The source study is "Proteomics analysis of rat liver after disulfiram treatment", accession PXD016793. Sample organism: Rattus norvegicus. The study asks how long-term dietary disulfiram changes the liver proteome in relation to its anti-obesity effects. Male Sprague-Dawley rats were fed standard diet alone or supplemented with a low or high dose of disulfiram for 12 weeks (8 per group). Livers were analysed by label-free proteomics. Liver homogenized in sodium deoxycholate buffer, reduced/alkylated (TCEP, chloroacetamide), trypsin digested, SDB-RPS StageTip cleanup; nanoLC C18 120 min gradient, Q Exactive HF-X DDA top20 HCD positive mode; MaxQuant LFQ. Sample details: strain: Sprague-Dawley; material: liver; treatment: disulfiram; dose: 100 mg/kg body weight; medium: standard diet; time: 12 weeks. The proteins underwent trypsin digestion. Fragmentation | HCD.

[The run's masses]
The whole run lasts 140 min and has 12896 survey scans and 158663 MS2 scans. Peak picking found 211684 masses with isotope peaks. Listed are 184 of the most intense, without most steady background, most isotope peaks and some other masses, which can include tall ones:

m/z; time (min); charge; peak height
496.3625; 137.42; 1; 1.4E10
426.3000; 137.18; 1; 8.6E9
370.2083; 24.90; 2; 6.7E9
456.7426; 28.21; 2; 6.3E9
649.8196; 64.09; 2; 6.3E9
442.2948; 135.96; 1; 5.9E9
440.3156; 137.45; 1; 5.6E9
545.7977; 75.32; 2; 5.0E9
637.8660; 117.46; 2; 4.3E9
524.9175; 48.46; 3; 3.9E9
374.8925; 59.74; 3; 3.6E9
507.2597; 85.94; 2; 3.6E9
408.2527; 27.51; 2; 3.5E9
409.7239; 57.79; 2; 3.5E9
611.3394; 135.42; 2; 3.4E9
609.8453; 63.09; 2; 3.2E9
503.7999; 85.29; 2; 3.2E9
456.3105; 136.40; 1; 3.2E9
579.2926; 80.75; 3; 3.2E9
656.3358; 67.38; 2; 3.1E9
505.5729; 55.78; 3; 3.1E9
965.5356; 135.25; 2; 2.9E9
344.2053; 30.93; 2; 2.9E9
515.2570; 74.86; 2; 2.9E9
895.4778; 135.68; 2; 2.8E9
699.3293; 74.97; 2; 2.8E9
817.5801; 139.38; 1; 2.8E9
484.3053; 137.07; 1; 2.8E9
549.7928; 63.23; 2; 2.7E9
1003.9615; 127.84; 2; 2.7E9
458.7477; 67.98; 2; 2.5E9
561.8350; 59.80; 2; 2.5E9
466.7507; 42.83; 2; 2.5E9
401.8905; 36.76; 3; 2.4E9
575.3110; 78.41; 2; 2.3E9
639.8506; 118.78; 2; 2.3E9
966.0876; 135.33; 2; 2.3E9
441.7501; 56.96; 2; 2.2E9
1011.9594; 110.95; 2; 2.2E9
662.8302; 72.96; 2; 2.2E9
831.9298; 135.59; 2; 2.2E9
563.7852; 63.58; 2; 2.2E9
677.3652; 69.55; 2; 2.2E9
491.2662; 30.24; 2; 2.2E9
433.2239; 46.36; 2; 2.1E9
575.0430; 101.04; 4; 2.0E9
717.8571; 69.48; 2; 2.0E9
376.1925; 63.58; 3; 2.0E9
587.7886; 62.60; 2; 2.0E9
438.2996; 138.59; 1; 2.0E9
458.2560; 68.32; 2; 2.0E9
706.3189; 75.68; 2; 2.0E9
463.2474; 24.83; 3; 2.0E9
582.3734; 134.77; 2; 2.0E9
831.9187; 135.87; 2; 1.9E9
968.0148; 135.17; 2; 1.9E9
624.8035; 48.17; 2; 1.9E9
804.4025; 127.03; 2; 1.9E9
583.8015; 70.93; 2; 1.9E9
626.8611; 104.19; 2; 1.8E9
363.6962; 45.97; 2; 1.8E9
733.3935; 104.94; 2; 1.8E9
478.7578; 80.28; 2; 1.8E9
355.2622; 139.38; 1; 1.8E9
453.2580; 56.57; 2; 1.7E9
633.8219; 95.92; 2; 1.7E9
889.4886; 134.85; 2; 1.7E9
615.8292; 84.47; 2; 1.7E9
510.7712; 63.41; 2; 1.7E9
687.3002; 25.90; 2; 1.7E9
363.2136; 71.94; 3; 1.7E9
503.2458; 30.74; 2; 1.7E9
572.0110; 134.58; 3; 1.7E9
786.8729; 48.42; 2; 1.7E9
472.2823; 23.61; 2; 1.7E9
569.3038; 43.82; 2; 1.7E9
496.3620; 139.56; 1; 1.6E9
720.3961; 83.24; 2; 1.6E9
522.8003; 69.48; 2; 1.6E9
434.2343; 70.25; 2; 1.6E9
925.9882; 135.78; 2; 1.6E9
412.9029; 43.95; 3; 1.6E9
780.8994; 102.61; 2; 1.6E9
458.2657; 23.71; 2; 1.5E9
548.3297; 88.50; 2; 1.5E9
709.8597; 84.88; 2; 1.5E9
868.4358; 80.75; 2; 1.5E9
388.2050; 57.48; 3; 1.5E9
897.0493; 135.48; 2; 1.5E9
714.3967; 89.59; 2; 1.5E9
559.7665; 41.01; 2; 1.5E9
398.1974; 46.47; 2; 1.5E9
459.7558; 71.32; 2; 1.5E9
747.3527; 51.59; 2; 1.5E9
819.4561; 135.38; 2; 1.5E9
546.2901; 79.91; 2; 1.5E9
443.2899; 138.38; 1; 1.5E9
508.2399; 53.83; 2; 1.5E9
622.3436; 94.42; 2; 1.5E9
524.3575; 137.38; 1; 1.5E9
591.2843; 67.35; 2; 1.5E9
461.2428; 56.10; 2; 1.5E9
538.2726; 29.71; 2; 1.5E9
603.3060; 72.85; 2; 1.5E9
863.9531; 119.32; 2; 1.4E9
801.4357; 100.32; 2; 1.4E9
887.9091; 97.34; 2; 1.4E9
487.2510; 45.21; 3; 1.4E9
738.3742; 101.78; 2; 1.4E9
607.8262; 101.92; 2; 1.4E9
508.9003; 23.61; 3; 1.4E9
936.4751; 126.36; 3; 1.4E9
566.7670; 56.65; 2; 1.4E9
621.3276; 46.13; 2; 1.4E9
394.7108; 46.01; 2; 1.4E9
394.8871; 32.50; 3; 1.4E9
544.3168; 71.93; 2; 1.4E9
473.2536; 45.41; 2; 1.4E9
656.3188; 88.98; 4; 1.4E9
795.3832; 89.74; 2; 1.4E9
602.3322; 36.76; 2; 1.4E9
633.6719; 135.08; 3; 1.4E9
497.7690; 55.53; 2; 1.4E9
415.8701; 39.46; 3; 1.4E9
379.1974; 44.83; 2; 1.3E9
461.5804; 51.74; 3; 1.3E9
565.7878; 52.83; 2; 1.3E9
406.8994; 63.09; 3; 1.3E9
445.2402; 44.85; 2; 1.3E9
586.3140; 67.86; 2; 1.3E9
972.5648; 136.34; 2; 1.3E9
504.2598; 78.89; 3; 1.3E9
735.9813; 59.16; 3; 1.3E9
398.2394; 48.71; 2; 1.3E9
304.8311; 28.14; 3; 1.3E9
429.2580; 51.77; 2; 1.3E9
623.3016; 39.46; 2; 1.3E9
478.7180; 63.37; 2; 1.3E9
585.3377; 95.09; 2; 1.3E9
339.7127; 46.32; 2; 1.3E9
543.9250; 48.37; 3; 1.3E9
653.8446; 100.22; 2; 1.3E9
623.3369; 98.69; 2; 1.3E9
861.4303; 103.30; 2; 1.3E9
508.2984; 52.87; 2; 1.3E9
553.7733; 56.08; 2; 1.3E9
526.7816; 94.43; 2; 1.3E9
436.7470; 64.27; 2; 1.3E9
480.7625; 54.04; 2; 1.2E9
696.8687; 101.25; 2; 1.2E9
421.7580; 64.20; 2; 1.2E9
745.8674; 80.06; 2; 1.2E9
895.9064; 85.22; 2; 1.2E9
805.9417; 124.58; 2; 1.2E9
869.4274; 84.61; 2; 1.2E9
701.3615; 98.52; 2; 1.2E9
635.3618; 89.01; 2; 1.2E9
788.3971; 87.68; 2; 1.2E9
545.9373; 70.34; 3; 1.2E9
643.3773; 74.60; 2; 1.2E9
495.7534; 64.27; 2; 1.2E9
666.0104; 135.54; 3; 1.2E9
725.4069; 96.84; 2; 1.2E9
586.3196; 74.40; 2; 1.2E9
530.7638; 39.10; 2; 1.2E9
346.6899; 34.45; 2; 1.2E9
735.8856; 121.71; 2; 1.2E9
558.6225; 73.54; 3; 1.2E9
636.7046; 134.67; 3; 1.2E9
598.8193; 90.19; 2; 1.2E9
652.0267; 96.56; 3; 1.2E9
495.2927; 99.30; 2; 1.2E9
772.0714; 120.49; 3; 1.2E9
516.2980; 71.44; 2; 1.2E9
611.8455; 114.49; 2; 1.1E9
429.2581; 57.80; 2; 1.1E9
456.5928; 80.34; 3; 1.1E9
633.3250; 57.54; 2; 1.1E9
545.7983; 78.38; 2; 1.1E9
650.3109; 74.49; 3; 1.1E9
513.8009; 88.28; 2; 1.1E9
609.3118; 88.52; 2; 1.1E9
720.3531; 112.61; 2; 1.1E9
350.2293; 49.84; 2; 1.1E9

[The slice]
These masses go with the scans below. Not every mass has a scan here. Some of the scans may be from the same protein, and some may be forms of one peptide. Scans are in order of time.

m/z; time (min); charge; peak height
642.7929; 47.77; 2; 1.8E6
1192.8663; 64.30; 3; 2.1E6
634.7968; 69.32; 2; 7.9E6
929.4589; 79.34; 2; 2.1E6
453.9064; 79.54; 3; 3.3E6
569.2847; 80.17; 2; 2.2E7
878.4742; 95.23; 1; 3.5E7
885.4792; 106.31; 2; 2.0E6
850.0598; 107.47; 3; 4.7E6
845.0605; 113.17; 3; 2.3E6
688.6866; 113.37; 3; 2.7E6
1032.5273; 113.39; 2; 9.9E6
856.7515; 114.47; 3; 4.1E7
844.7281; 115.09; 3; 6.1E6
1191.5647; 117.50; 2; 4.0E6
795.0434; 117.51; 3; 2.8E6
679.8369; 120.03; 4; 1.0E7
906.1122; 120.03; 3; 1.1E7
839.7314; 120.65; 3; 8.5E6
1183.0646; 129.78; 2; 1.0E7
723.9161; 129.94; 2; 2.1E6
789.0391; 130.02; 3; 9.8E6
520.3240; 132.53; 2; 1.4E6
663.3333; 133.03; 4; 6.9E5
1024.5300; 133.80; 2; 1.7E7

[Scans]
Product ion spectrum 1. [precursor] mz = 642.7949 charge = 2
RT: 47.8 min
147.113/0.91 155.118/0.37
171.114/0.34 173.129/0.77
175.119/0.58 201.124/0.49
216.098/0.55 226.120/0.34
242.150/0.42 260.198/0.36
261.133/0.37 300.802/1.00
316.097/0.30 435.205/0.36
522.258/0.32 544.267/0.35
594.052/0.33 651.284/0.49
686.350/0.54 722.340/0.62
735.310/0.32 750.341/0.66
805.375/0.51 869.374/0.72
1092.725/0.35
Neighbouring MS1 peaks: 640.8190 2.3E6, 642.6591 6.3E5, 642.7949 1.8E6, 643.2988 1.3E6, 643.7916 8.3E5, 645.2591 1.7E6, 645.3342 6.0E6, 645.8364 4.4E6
Annotated peaks: y1 = 147.113 | y2 = 260.198 | y4 = 522.258 | y6 = 722.340 | y7 = 869.374 | b2 = 201.124 | y7-CH4SO = 805.375 | a2 = 173.129
Assignment: LSSQM[Oxidation]AEDM[Oxidation]LK
Estimated confidence: secure, 99%
Close rivals: n/a

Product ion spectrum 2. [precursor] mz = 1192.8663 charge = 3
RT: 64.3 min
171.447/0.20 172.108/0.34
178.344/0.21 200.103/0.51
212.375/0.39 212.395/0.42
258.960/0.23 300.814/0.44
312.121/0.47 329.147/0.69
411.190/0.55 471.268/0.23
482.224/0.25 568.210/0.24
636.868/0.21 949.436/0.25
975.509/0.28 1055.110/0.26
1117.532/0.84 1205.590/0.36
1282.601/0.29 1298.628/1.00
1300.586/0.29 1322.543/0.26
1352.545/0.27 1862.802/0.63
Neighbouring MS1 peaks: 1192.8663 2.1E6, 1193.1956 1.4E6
Annotated peaks: no ion series assigned
Assignment: unidentified

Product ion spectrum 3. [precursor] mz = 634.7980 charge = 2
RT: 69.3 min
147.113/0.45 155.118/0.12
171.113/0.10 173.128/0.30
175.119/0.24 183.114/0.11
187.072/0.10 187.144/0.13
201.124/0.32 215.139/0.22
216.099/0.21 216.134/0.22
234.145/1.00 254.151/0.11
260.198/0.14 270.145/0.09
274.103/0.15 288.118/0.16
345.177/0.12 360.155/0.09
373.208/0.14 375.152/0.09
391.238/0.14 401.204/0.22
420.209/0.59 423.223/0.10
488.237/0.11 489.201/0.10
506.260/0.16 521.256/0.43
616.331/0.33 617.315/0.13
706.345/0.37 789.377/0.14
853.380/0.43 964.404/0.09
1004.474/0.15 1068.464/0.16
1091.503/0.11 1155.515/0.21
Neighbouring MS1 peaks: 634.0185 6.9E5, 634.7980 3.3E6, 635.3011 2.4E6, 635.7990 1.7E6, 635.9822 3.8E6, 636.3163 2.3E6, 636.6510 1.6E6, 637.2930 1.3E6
Against scan 1, this peptide measures about 15.99 Da lighter. Shared peaks include scan 1's b2, y1 and y2. Moved by the same mass: scan 1's y4 to 506.260, y6 to 706.345, y7 to 853.380.
Annotated peaks: y1 = 147.113 | y2 = 260.198 | y3 = 391.238 | y4 = 506.260 | y6 = 706.345 | y7 = 853.380 | y9 = 1068.464 | y10 = 1155.515 | b2 = 201.124 | y7-CH4SO = 789.377 | y8-NH3 = 964.404 | y9-CH4SO = 1004.474 | y10-CH4SO = 1091.503 | b2-H2O = 183.114 | b3-H2O = 270.145 | a2 = 173.128 | int EDML = 489.201
Assignment: LSSQM[Oxidation]AEDMLK
Estimated confidence: secure, 99%
Close rivals: n/a

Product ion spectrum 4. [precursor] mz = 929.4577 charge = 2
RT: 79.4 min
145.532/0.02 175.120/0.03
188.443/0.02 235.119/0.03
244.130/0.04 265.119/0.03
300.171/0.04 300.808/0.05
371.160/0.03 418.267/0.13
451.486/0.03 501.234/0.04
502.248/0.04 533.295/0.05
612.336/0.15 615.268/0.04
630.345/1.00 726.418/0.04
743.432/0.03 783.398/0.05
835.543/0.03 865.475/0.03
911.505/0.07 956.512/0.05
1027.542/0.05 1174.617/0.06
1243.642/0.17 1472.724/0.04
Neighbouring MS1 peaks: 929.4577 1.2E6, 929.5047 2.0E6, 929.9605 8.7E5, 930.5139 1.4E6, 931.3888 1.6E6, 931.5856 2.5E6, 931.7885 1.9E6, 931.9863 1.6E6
Annotated peaks: no ion series assigned
Assignment: not identified

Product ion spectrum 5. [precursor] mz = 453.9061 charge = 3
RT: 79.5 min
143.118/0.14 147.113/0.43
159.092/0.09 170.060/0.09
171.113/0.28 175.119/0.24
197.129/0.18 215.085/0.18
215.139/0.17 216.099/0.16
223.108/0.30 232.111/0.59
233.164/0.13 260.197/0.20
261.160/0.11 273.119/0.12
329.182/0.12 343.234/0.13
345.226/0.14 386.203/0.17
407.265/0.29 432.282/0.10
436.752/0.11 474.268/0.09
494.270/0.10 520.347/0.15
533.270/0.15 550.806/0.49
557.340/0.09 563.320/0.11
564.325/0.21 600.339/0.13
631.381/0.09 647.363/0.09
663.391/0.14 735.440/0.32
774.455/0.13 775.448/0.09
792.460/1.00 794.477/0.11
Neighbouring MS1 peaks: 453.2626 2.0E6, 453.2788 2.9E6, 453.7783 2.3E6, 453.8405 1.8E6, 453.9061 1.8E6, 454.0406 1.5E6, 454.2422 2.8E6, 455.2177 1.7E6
Annotated peaks: y1 = 175.119 | y3 = 345.226 | y4 = 474.268 | y7++ = 436.752 | y8++ = 494.270 | y9++ = 550.806 | y10++ = 600.339 | a2 = 232.111
Assignment: C[Carbamidomethyl]VLDRELEGIR
Estimated confidence: secure, 99%
Close rivals: n/a
Probably co-isolated: LGSQIFIK [z=2] - y1 = 147.113 | b2 = 171.113 | y2 = 260.197 | b4 = 386.203 | y3 = 407.265 | y4 = 520.347 | y6 = 735.440 | y7 = 792.460

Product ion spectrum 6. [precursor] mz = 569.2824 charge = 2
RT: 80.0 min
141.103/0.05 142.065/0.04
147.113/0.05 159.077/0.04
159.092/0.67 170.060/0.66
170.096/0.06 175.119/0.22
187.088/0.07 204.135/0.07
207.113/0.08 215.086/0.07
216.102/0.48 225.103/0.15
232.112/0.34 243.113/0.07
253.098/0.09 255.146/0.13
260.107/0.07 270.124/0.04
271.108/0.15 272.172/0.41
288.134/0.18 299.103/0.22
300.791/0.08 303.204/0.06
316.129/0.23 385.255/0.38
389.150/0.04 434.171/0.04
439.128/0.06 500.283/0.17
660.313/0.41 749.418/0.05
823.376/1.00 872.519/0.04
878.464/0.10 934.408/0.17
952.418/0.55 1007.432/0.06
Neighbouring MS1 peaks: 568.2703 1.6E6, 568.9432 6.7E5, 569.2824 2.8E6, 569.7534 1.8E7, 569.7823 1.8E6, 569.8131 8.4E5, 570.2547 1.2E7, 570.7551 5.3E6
Annotated peaks: y1 = 147.113 | y2 = 204.135 | y3 = 303.204 | y7 = 749.418 | y8 = 878.464 | b2 = 260.107 | b3 = 389.150 | a2 = 232.112
Assignment: C[Carbamidomethyl]VEAFVEVGK
Estimated confidence: probable, 90%
Close rivals: n/a
Probably co-isolated: WEYC[Carbamidomethyl]DIPR [z=2] - y1 = 175.119 | y2 = 272.172 | b2 = 316.129 | y3 = 385.255 | y4 = 500.283 | y5 = 660.313 | y6 = 823.376 | y7 = 952.418

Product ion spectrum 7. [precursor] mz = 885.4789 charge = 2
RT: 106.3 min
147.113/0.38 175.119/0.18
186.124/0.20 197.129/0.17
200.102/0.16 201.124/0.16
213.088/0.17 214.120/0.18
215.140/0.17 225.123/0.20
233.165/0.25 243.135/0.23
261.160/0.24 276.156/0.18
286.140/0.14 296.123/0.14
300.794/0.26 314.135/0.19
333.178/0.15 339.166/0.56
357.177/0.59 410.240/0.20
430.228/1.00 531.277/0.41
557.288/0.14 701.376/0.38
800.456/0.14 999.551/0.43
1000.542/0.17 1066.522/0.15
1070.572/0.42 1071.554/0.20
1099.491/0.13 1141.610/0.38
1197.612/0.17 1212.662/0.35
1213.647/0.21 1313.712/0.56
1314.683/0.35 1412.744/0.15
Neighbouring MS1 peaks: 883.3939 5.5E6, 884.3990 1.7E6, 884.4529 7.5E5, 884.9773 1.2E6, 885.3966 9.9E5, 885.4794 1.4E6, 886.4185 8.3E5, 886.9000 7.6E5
Annotated peaks: y1 = 147.113 | y2 = 276.156 | y3 = 333.178 | y4 = 430.228 | y5 = 531.277 | y7 = 701.376 | y8 = 800.456 | y10 = 999.551 | y11 = 1070.572 | y12 = 1141.610 | y13 = 1212.662 | y14 = 1313.712 | b2 = 243.135 | b3 = 357.177 | b5 = 557.288 | b2-H2O = 225.123 | b3-H2O = 339.166 | a2 = 215.140 | int NV-CO = 186.124 | int AQ = 200.102 | int VT = 201.124 | int NV = 214.120
Assignment: ELNVTAAAAQVGLTPGEK with an M+1 precursor
Estimated confidence: secure, 99%
Close rivals: n/a

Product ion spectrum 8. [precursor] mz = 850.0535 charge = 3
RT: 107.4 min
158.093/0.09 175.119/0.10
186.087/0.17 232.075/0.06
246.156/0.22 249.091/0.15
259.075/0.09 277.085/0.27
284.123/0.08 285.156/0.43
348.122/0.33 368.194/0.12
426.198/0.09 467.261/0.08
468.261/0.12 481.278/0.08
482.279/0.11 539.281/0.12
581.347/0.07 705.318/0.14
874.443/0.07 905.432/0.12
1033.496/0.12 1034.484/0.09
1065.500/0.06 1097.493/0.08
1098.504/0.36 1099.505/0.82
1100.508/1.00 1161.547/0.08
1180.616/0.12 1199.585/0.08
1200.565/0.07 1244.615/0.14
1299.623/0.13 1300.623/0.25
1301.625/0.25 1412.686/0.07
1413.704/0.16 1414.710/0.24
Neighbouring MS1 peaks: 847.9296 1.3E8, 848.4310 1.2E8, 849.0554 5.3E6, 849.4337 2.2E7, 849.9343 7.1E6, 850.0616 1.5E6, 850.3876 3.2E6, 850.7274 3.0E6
Annotated peaks: y1 = 175.119 | y2 = 246.156 | y8 = 874.443 | y9 = 1034.484 | y11 = 1244.615 | y20++ = 1065.500 | b2 = 277.085 | b3 = 348.122 | y1-NH3 = 158.093 | y11-CH4SO = 1180.616 | b2-H2O = 259.075 | b3-CH4SO = 284.123 | a2 = 249.091
Assignment: M[Oxidation]EAAGFTISGADHPIC[Carbamidomethyl]PVM[Oxidation]LGDAR
Estimated confidence: probable, 90%
Close rivals: n/a

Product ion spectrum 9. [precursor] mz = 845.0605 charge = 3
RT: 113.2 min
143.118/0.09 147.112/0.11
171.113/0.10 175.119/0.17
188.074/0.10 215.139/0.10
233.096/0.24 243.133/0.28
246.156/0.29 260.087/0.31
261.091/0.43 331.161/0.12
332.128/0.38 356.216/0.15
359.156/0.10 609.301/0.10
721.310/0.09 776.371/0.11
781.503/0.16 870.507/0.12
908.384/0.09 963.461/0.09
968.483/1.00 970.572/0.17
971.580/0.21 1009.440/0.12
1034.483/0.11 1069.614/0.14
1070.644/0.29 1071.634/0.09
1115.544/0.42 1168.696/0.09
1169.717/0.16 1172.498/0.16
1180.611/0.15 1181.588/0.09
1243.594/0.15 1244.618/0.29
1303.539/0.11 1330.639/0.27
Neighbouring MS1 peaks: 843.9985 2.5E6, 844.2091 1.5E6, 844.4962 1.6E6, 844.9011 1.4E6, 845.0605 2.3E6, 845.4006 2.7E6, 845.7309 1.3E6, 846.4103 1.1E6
Annotated peaks: y1 = 175.119 | y2 = 246.156 | y9 = 1034.483 | y11 = 1244.618 | y18++ = 963.461 | b2 = 261.091 | b3 = 332.128 | y11-CH4SO = 1180.611 | a2 = 233.096
Assignment: MEAAGFTISGADHPIC[Carbamidomethyl]PVM[Oxidation]LGDAR with an M+1 precursor
Estimated confidence: probable, 85%
Close rivals: n/a

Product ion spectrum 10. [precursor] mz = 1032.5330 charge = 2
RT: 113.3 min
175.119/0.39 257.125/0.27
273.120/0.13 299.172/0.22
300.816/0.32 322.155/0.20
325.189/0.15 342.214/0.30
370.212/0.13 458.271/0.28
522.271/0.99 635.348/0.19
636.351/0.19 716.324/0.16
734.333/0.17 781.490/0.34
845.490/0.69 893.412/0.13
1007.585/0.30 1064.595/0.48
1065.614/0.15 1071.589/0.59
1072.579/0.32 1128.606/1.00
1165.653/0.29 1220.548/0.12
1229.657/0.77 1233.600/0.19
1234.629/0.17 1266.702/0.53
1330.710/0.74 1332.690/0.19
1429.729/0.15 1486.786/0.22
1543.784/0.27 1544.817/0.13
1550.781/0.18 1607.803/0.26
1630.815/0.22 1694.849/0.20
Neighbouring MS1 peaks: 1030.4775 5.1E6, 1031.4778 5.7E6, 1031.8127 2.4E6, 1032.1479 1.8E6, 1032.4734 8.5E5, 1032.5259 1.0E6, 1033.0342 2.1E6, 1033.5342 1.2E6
Annotated peaks: y1 = 175.119 | y2 = 322.155 | y4 = 522.271 | y5 = 635.348 | y7 = 845.490 | y9 = 1071.589 | y10 = 1128.606 | y11 = 1229.657 | y12 = 1330.710 | y14 = 1550.781 | y15 = 1607.803 | y16 = 1694.849 | b4 = 299.172 | b5 = 370.212 | y4-CH4SO = 458.271 | y7-CH4SO = 781.490 | y9-CH4SO = 1007.585 | y11-CH4SO = 1165.653 | y12-CH4SO = 1266.702 | y14-CH4SO = 1486.786 | a5 = 342.214 | int GGAS = 273.120
Assignment: ALGGASGGYTTGPEPLISLM[Oxidation]R
Estimated confidence: probable, 90%
Close rivals: n/a

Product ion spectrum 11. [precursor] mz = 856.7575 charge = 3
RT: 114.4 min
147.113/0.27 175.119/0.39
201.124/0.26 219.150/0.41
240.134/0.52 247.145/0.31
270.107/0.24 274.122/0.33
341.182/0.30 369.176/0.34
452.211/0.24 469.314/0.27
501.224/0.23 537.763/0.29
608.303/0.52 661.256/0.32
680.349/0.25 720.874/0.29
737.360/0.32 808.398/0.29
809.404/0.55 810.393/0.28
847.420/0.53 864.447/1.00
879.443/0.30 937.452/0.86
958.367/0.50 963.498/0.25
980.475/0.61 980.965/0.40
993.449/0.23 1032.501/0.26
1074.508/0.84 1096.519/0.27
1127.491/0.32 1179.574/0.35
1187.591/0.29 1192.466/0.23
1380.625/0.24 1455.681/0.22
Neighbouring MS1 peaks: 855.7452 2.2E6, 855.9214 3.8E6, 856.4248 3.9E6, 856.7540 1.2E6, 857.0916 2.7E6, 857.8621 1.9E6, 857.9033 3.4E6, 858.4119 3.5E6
Annotated peaks: no ion series assigned
Assignment: no peptide assigned

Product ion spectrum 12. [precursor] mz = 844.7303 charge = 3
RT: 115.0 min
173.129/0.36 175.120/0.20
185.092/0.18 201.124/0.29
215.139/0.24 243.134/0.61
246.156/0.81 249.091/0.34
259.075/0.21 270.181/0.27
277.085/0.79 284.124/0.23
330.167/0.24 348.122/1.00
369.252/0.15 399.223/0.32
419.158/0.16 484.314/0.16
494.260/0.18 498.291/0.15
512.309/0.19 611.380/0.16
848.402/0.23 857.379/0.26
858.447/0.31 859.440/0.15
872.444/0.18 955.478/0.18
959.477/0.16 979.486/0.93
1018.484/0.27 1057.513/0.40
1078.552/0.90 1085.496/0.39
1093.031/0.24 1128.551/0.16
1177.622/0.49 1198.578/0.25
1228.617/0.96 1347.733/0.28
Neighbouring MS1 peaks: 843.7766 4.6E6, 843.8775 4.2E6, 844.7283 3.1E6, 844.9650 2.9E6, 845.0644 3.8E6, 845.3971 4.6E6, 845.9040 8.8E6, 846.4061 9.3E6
Compared with scan 8, this peptide measures about 15.97 Da lighter. Shared peaks include scan 8's b2, b3, y1 and y2. Moved by the same mass, divided by the ion's charge: scan 8's y20++ to 1057.513.
Annotated peaks: y1 = 175.120 | y2 = 246.156 | y8 = 858.447 | y9 = 1018.484 | y11 = 1228.617 | y16++ = 848.402 | y20++ = 1057.513 | y21++ = 1093.031 | y22++ = 1128.551 | b2 = 277.085 | b3 = 348.122 | b4 = 419.158 | b2-H2O = 259.075 | b3-CH4SO = 284.124 | a2 = 249.091 | int IS-CO = 173.129 | int IS = 201.124 | int TI = 215.139
Assignment: M[Oxidation]EAAGFTISGADHPIC[Carbamidomethyl]PVMLGDAR
Estimated confidence: probable, 90%
Close rivals: n/a

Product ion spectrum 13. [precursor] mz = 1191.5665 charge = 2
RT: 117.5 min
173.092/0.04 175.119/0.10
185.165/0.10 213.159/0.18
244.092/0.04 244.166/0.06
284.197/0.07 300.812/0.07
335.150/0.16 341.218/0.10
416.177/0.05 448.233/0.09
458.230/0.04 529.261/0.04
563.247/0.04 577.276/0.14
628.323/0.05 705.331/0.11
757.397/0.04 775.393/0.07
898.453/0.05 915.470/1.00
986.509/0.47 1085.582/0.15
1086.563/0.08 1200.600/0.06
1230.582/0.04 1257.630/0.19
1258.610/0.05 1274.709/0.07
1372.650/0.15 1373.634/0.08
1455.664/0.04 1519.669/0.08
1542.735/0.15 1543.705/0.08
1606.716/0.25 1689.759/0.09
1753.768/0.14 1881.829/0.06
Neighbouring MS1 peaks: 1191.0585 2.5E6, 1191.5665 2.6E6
Annotated peaks: y1 = 175.119 | y2 = 335.150 | y3 = 448.233 | y4 = 577.276 | y5 = 705.331 | y7 = 915.470 | y8 = 986.509 | y9 = 1085.582 | y10 = 1200.600 | y11 = 1257.630 | y12 = 1372.650 | y13 = 1519.669 | y14 = 1606.716 | y15 = 1753.768 | y17 = 1881.829 | b2 = 213.159 | b3 = 284.197 | b7 = 628.323 | b8 = 775.393 | y7-NH3 = 898.453 | b8-H2O = 757.397 | a2 = 185.165 | int AT = 173.092 | int DGA = 244.092
Assignment: LVATDGAFSM[Oxidation]DGDVAPLQEIC[Carbamidomethyl]R with an M+1 precursor
Estimated confidence: secure, 99%
Close rivals: n/a

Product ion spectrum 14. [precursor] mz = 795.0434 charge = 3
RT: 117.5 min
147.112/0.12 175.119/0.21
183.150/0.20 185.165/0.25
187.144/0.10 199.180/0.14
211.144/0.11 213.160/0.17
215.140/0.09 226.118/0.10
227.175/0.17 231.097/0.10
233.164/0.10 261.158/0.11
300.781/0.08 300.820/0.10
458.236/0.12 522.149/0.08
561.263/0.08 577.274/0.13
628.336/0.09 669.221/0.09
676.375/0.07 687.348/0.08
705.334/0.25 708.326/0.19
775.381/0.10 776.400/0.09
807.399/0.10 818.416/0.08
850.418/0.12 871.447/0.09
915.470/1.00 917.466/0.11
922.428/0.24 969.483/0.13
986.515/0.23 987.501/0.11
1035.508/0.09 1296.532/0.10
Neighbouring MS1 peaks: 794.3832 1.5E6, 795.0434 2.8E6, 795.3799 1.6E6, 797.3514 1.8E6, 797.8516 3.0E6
Annotated peaks: y1 = 175.119 | y4 = 577.274 | y5 = 705.334 | y6 = 818.416 | y7 = 915.470 | y7++ = 458.236 | y8 = 986.515 | b2 = 213.160 | b7 = 628.336 | b13 = 1296.532 | y8-NH3 = 969.483 | a2 = 185.165 | int PL-CO = 183.150 | int PL = 211.144
Assignment: LVATDGAFSM[Oxidation]DGDVAPLQEIC[Carbamidomethyl]R with an M+2 precursor
Estimated confidence: probable, 90%
Close rivals: n/a

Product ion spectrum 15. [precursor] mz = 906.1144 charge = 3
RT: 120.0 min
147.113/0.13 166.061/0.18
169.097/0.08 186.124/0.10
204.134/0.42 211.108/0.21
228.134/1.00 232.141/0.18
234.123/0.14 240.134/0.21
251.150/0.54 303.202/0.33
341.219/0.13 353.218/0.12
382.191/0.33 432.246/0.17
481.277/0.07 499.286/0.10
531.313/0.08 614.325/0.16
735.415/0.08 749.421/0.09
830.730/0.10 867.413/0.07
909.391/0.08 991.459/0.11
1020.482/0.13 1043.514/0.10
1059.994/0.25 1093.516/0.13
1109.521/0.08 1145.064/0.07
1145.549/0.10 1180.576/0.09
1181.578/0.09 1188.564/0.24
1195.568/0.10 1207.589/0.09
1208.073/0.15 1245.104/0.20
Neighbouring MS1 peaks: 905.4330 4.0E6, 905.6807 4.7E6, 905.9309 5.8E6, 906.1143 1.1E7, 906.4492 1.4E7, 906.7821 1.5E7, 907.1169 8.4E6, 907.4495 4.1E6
Relative to scan 6, the neutral mass is about 1578.77 Da heavier. Shared peaks include scan 6's y1, y2, y3 and y7.
Annotated peaks: y1 = 147.113 | y2 = 204.134 | y3 = 303.202 | y4 = 432.246 | y5 = 531.313 | y7 = 749.421 | y17++ = 991.459 | y18++ = 1059.994 | y19++ = 1109.521 | y21++ = 1188.564 | y22++ = 1245.104 | b2 = 228.134 | b3 = 341.219 | b5 = 499.286 | b7 = 735.415 | b11 = 1195.568 | b19++ = 1093.516 | y2-H2O = 186.124 | b2-NH3 = 211.108 | b5-H2O = 481.277
Assignment: VQISAVHSEEDIDRC[Carbamidomethyl]VEAFVEVGK
Estimated confidence: secure, 99%
Close rivals: n/a
Probably co-isolated: IHMPAALVANLC[Carbamidomethyl]DDKYNWYYHTEAQPGLDGR [z=4] - y2 = 232.141 | b2 = 251.150 | b3 = 382.191 | y6 = 614.325 | y10 = 1043.514 | y11 = 1180.576

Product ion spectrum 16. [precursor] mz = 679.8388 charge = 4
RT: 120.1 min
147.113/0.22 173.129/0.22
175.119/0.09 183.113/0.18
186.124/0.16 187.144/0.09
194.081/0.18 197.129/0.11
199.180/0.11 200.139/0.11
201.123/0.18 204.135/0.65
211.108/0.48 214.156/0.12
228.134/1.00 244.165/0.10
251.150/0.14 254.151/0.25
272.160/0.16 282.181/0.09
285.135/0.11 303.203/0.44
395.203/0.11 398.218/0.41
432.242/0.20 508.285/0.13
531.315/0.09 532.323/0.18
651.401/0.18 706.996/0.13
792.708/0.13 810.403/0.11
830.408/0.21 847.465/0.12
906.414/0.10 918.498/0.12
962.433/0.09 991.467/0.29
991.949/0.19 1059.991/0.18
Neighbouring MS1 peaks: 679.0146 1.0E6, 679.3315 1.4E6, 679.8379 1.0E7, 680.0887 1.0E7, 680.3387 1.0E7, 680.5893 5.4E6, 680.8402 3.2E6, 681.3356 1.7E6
The same neutral mass as scan 15, in a different charge state and at about the same time. Shared peaks include scan 15's b2, y1, y2, y3, y4, y5, y17++ and y18++.
Annotated peaks: y1 = 147.113 | y2 = 204.135 | y3 = 303.203 | y4 = 432.242 | y5 = 531.315 | y17++ = 991.467 | y18++ = 1059.991 | y18+++ = 706.996 | y21+++ = 792.708 | y22+++ = 830.408 | b2 = 228.134 | y2-H2O = 186.124 | b2-NH3 = 211.108 | a2 = 200.139 | int IS-CO = 173.129 | int IS-H2O = 183.113 | int IS = 201.123 | int ISA-H2O = 254.151 | int ISA = 272.160 | int SAVH = 395.203
Assignment: VQISAVHSEEDIDRC[Carbamidomethyl]VEAFVEVGK
Estimated confidence: probable, 90%
Close rivals: n/a

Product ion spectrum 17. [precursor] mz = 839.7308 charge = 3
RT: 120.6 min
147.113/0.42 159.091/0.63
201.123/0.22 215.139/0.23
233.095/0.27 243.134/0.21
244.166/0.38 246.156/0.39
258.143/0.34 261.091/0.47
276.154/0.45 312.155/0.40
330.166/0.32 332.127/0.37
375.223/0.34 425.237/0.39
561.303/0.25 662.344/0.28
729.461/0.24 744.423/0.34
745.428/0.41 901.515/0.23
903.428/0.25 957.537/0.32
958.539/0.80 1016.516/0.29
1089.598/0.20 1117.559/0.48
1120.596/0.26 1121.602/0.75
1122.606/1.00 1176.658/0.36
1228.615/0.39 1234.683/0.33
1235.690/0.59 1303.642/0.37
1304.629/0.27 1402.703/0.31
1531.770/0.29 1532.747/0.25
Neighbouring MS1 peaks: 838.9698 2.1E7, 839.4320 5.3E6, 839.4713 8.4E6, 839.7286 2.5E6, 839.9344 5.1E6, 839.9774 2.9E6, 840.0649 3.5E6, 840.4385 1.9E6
Annotated peaks: y2 = 246.156 | y11 = 1228.615 | b2 = 261.091 | b3 = 332.127 | a2 = 233.095
Assignment: MEAAGFTISGADHPIC[Carbamidomethyl]PVMLGDAR with an M+1 precursor
Estimated confidence: uncertain, 60%
Close rivals: n/a

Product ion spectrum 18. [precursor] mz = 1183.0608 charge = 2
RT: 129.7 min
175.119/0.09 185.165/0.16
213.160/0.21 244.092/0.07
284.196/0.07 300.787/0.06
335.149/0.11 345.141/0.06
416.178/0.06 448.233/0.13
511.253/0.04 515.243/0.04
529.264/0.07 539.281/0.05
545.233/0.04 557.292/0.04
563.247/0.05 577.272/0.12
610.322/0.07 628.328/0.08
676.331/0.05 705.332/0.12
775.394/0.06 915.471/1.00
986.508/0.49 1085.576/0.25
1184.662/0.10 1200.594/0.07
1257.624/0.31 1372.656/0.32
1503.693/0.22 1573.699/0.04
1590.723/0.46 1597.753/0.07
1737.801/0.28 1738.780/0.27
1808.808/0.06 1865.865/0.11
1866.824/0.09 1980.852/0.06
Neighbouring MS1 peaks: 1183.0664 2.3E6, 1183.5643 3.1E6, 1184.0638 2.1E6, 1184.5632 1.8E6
Annotated peaks: y1 = 175.119 | y2 = 335.149 | y3 = 448.233 | y4 = 577.272 | y5 = 705.332 | y7 = 915.471 | y8 = 986.508 | y9 = 1085.576 | y10 = 1200.594 | y11 = 1257.624 | y12 = 1372.656 | y13 = 1503.693 | y14 = 1590.723 | y15 = 1737.801 | y16 = 1808.808 | y17 = 1865.865 | b2 = 213.160 | b3 = 284.196 | b6 = 557.292 | b7 = 628.328 | b8 = 775.394 | y14-NH3 = 1573.699 | b6-H2O = 539.281 | b7-H2O = 610.322 | a2 = 185.165 | int DGA = 244.092 | int ATDG = 345.141
Assignment: LVATDGAFSMDGDVAPLQEIC[Carbamidomethyl]R
Estimated confidence: secure, 99%
Close rivals: n/a

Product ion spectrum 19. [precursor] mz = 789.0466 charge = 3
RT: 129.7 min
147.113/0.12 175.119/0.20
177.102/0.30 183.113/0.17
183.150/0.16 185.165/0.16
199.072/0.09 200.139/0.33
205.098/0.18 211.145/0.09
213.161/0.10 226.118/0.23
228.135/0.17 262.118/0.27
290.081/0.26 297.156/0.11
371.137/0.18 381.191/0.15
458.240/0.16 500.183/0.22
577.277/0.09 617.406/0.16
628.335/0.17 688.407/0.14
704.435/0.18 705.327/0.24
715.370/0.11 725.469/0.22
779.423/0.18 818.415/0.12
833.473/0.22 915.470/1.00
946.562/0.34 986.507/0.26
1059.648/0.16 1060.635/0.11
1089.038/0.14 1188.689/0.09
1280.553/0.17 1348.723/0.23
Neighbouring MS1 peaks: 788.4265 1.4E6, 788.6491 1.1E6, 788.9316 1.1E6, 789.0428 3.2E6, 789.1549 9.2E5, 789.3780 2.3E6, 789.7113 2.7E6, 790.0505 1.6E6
The same neutral mass as scan 18, in a different charge state and at about the same time. The peaks in common include scan 18's b2, b7, y1, y4, y5, y7 and y8.
Annotated peaks: y1 = 175.119 | y4 = 577.277 | y5 = 705.327 | y6 = 818.415 | y7 = 915.470 | y7++ = 458.240 | y8 = 986.507 | b2 = 213.161 | b7 = 628.335 | b13 = 1280.553 | a2 = 185.165
Assignment: LVATDGAFSMDGDVAPLQEIC[Carbamidomethyl]R
Estimated confidence: probable, 90%
Close rivals: n/a

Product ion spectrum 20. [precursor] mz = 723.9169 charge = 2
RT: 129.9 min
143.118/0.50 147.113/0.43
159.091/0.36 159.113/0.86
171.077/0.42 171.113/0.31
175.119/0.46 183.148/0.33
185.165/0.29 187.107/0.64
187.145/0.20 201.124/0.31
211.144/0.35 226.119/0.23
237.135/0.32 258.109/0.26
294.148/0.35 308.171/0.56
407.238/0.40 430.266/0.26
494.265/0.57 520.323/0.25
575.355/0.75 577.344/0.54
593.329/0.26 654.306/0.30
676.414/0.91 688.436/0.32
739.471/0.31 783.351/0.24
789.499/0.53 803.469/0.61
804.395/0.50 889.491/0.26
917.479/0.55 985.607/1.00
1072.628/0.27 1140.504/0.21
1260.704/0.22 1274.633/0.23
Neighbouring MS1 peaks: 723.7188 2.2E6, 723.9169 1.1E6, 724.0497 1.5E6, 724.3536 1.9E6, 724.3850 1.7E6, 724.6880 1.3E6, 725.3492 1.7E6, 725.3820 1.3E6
Annotated peaks: y1 = 147.113 | y5 = 575.355 | y6 = 688.436 | y9 = 985.607 | y10 = 1072.628 | y12 = 1260.704 | b2 = 187.107 | a2 = 159.113
Assignment: SVSTSPSILPAFLK
Estimated confidence: probable, 90%
Close rivals: n/a

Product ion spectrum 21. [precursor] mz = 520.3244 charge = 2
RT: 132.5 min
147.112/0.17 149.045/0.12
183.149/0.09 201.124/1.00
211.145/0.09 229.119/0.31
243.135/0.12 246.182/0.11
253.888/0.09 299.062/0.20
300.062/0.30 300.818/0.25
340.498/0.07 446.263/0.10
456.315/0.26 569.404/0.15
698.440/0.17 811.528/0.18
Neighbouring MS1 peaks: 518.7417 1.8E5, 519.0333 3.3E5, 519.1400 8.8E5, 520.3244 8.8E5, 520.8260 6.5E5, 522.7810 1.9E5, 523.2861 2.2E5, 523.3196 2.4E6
Annotated peaks: y1 = 147.112 | y2 = 246.182 | y4 = 456.315 | y5 = 569.404 | y6 = 698.440 | y7 = 811.528 | b2 = 229.119 | a2 = 201.124 | int LP-CO = 183.149 | int LP = 211.145 | int LE = 243.135
Assignment: DLLELPIVK
Estimated confidence: secure, 99%
Close rivals: n/a

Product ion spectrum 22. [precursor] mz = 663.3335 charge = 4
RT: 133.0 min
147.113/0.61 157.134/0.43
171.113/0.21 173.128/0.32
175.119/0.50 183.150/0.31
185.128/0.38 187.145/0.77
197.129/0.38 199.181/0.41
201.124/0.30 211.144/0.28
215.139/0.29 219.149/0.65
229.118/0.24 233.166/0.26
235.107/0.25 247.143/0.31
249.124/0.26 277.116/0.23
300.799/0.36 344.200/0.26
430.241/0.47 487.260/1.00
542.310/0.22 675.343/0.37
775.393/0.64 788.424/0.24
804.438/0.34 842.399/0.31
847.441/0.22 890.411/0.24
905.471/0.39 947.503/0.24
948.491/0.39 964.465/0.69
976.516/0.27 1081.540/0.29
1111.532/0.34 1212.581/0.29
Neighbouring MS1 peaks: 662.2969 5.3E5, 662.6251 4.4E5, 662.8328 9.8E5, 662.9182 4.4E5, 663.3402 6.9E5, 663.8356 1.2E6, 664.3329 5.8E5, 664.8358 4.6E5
Annotated peaks: y1 = 175.119 | y4 = 430.241 | y5 = 487.260 | y8 = 804.438 | y9 = 905.471 | y10 = 976.516 | b2 = 185.128 | b7 = 675.343 | b8 = 788.424 | a2 = 157.134
Assignment: LAAQYGALVFVDEC[Carbamidomethyl]HATGFLGPTGR
Estimated confidence: probable, 90%
Close rivals: n/a

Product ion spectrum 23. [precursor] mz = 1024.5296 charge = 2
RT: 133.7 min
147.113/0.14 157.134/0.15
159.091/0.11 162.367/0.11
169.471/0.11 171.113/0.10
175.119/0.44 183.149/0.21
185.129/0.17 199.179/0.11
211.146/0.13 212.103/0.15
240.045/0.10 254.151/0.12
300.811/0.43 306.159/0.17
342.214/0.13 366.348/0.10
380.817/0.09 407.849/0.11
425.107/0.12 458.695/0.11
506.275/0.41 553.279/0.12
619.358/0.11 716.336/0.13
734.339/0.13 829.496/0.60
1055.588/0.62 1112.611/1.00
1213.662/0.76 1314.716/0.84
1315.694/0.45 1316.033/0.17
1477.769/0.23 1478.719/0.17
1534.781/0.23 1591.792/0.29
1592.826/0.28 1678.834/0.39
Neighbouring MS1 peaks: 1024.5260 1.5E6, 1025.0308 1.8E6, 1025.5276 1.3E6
Compared with scan 10, the neutral mass is about 16.01 Da lighter. Shared peaks include scan 10's y1. Moved by the same mass: that scan's y4 to 506.275, y7 to 829.496, y9 to 1055.588, y10 to 1112.611, y11 to 1213.662.
Annotated peaks: y1 = 175.119 | y2 = 306.159 | y4 = 506.275 | y5 = 619.358 | y7 = 829.496 | y9 = 1055.588 | y10 = 1112.611 | y11 = 1213.662 | y12 = 1314.716 | y13 = 1477.769 | y14 = 1534.781 | y15 = 1591.792 | y16 = 1678.834 | b2 = 185.129 | b9 = 734.339 | b8-H2O = 553.279 | b9-H2O = 716.336 | a2 = 157.134 | int LG = 171.113
Assignment: ALGGASGGYTTGPEPLISLMR
Estimated confidence: secure, 99%
Close rivals: n/a

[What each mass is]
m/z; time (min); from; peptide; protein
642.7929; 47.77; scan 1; LSSQM[Oxidation]AEDM[Oxidation]LK; Gcat
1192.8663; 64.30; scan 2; unknown; -
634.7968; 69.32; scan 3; LSSQM[Oxidation]AEDMLK; Gcat
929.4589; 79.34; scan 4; unknown; -
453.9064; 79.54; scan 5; C[Carbamidomethyl]VLDRELEGIR; Gcat
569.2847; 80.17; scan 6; C[Carbamidomethyl]VEAFVEVGK; Gcat
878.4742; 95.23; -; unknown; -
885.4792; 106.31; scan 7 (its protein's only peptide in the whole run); ELNVTAAAAQVGLTPGEK with an M+1 precursor; Gprin3 (rests on one peptide)
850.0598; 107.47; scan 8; M[Oxidation]EAAGFTISGADHPIC[Carbamidomethyl]PVM[Oxidation]LGDAR; Gcat
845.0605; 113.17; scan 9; MEAAGFTISGADHPIC[Carbamidomethyl]PVM[Oxidation]LGDAR with an M+1 precursor; Gcat
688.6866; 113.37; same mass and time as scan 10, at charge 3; ALGGASGGYTTGPEPLISLM[Oxidation]R; Gcat
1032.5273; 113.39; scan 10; ALGGASGGYTTGPEPLISLM[Oxidation]R; Gcat
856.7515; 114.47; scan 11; unknown; -
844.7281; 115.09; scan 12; M[Oxidation]EAAGFTISGADHPIC[Carbamidomethyl]PVMLGDAR; Gcat
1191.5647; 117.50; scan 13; LVATDGAFSM[Oxidation]DGDVAPLQEIC[Carbamidomethyl]R with an M+1 precursor; Gcat
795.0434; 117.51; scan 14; LVATDGAFSM[Oxidation]DGDVAPLQEIC[Carbamidomethyl]R with an M+2 precursor; Gcat
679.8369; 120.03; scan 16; VQISAVHSEEDIDRC[Carbamidomethyl]VEAFVEVGK; Gcat
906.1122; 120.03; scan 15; VQISAVHSEEDIDRC[Carbamidomethyl]VEAFVEVGK; Gcat
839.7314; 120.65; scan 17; MEAAGFTISGADHPIC[Carbamidomethyl]PVMLGDAR with an M+1 precursor (uncertain); Gcat, if the peptide is right
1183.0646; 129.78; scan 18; LVATDGAFSMDGDVAPLQEIC[Carbamidomethyl]R; Gcat
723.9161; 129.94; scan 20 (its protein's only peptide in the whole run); SVSTSPSILPAFLK; Gprin3 (rests on one peptide)
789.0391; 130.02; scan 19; LVATDGAFSMDGDVAPLQEIC[Carbamidomethyl]R; Gcat
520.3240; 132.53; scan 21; DLLELPIVK; Nup98
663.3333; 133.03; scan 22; LAAQYGALVFVDEC[Carbamidomethyl]HATGFLGPTGR; Gcat
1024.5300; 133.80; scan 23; ALGGASGGYTTGPEPLISLMR; Gcat

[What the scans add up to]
- Scans 1, 3, 5, 6, 8, 9, 10, 12, 13, 14, 15, 16, 18, 19, 22 and 23: 8 peptides of 2-amino-3-ketobutyrate coenzyme A ligase, mitochondrial (Gcat, Q562C3). These scans cover residues 26-36, 195-241, 263-283, 331-365 and 387-410 of its 416 residues. Scan 17 may belong here too.
- Scans 7 and 20: 2 peptides of GPRIN family member 3 (Gprin3, A0ABK0LZG4). These scans cover residues 377-390 and 682-699 of its 812 residues.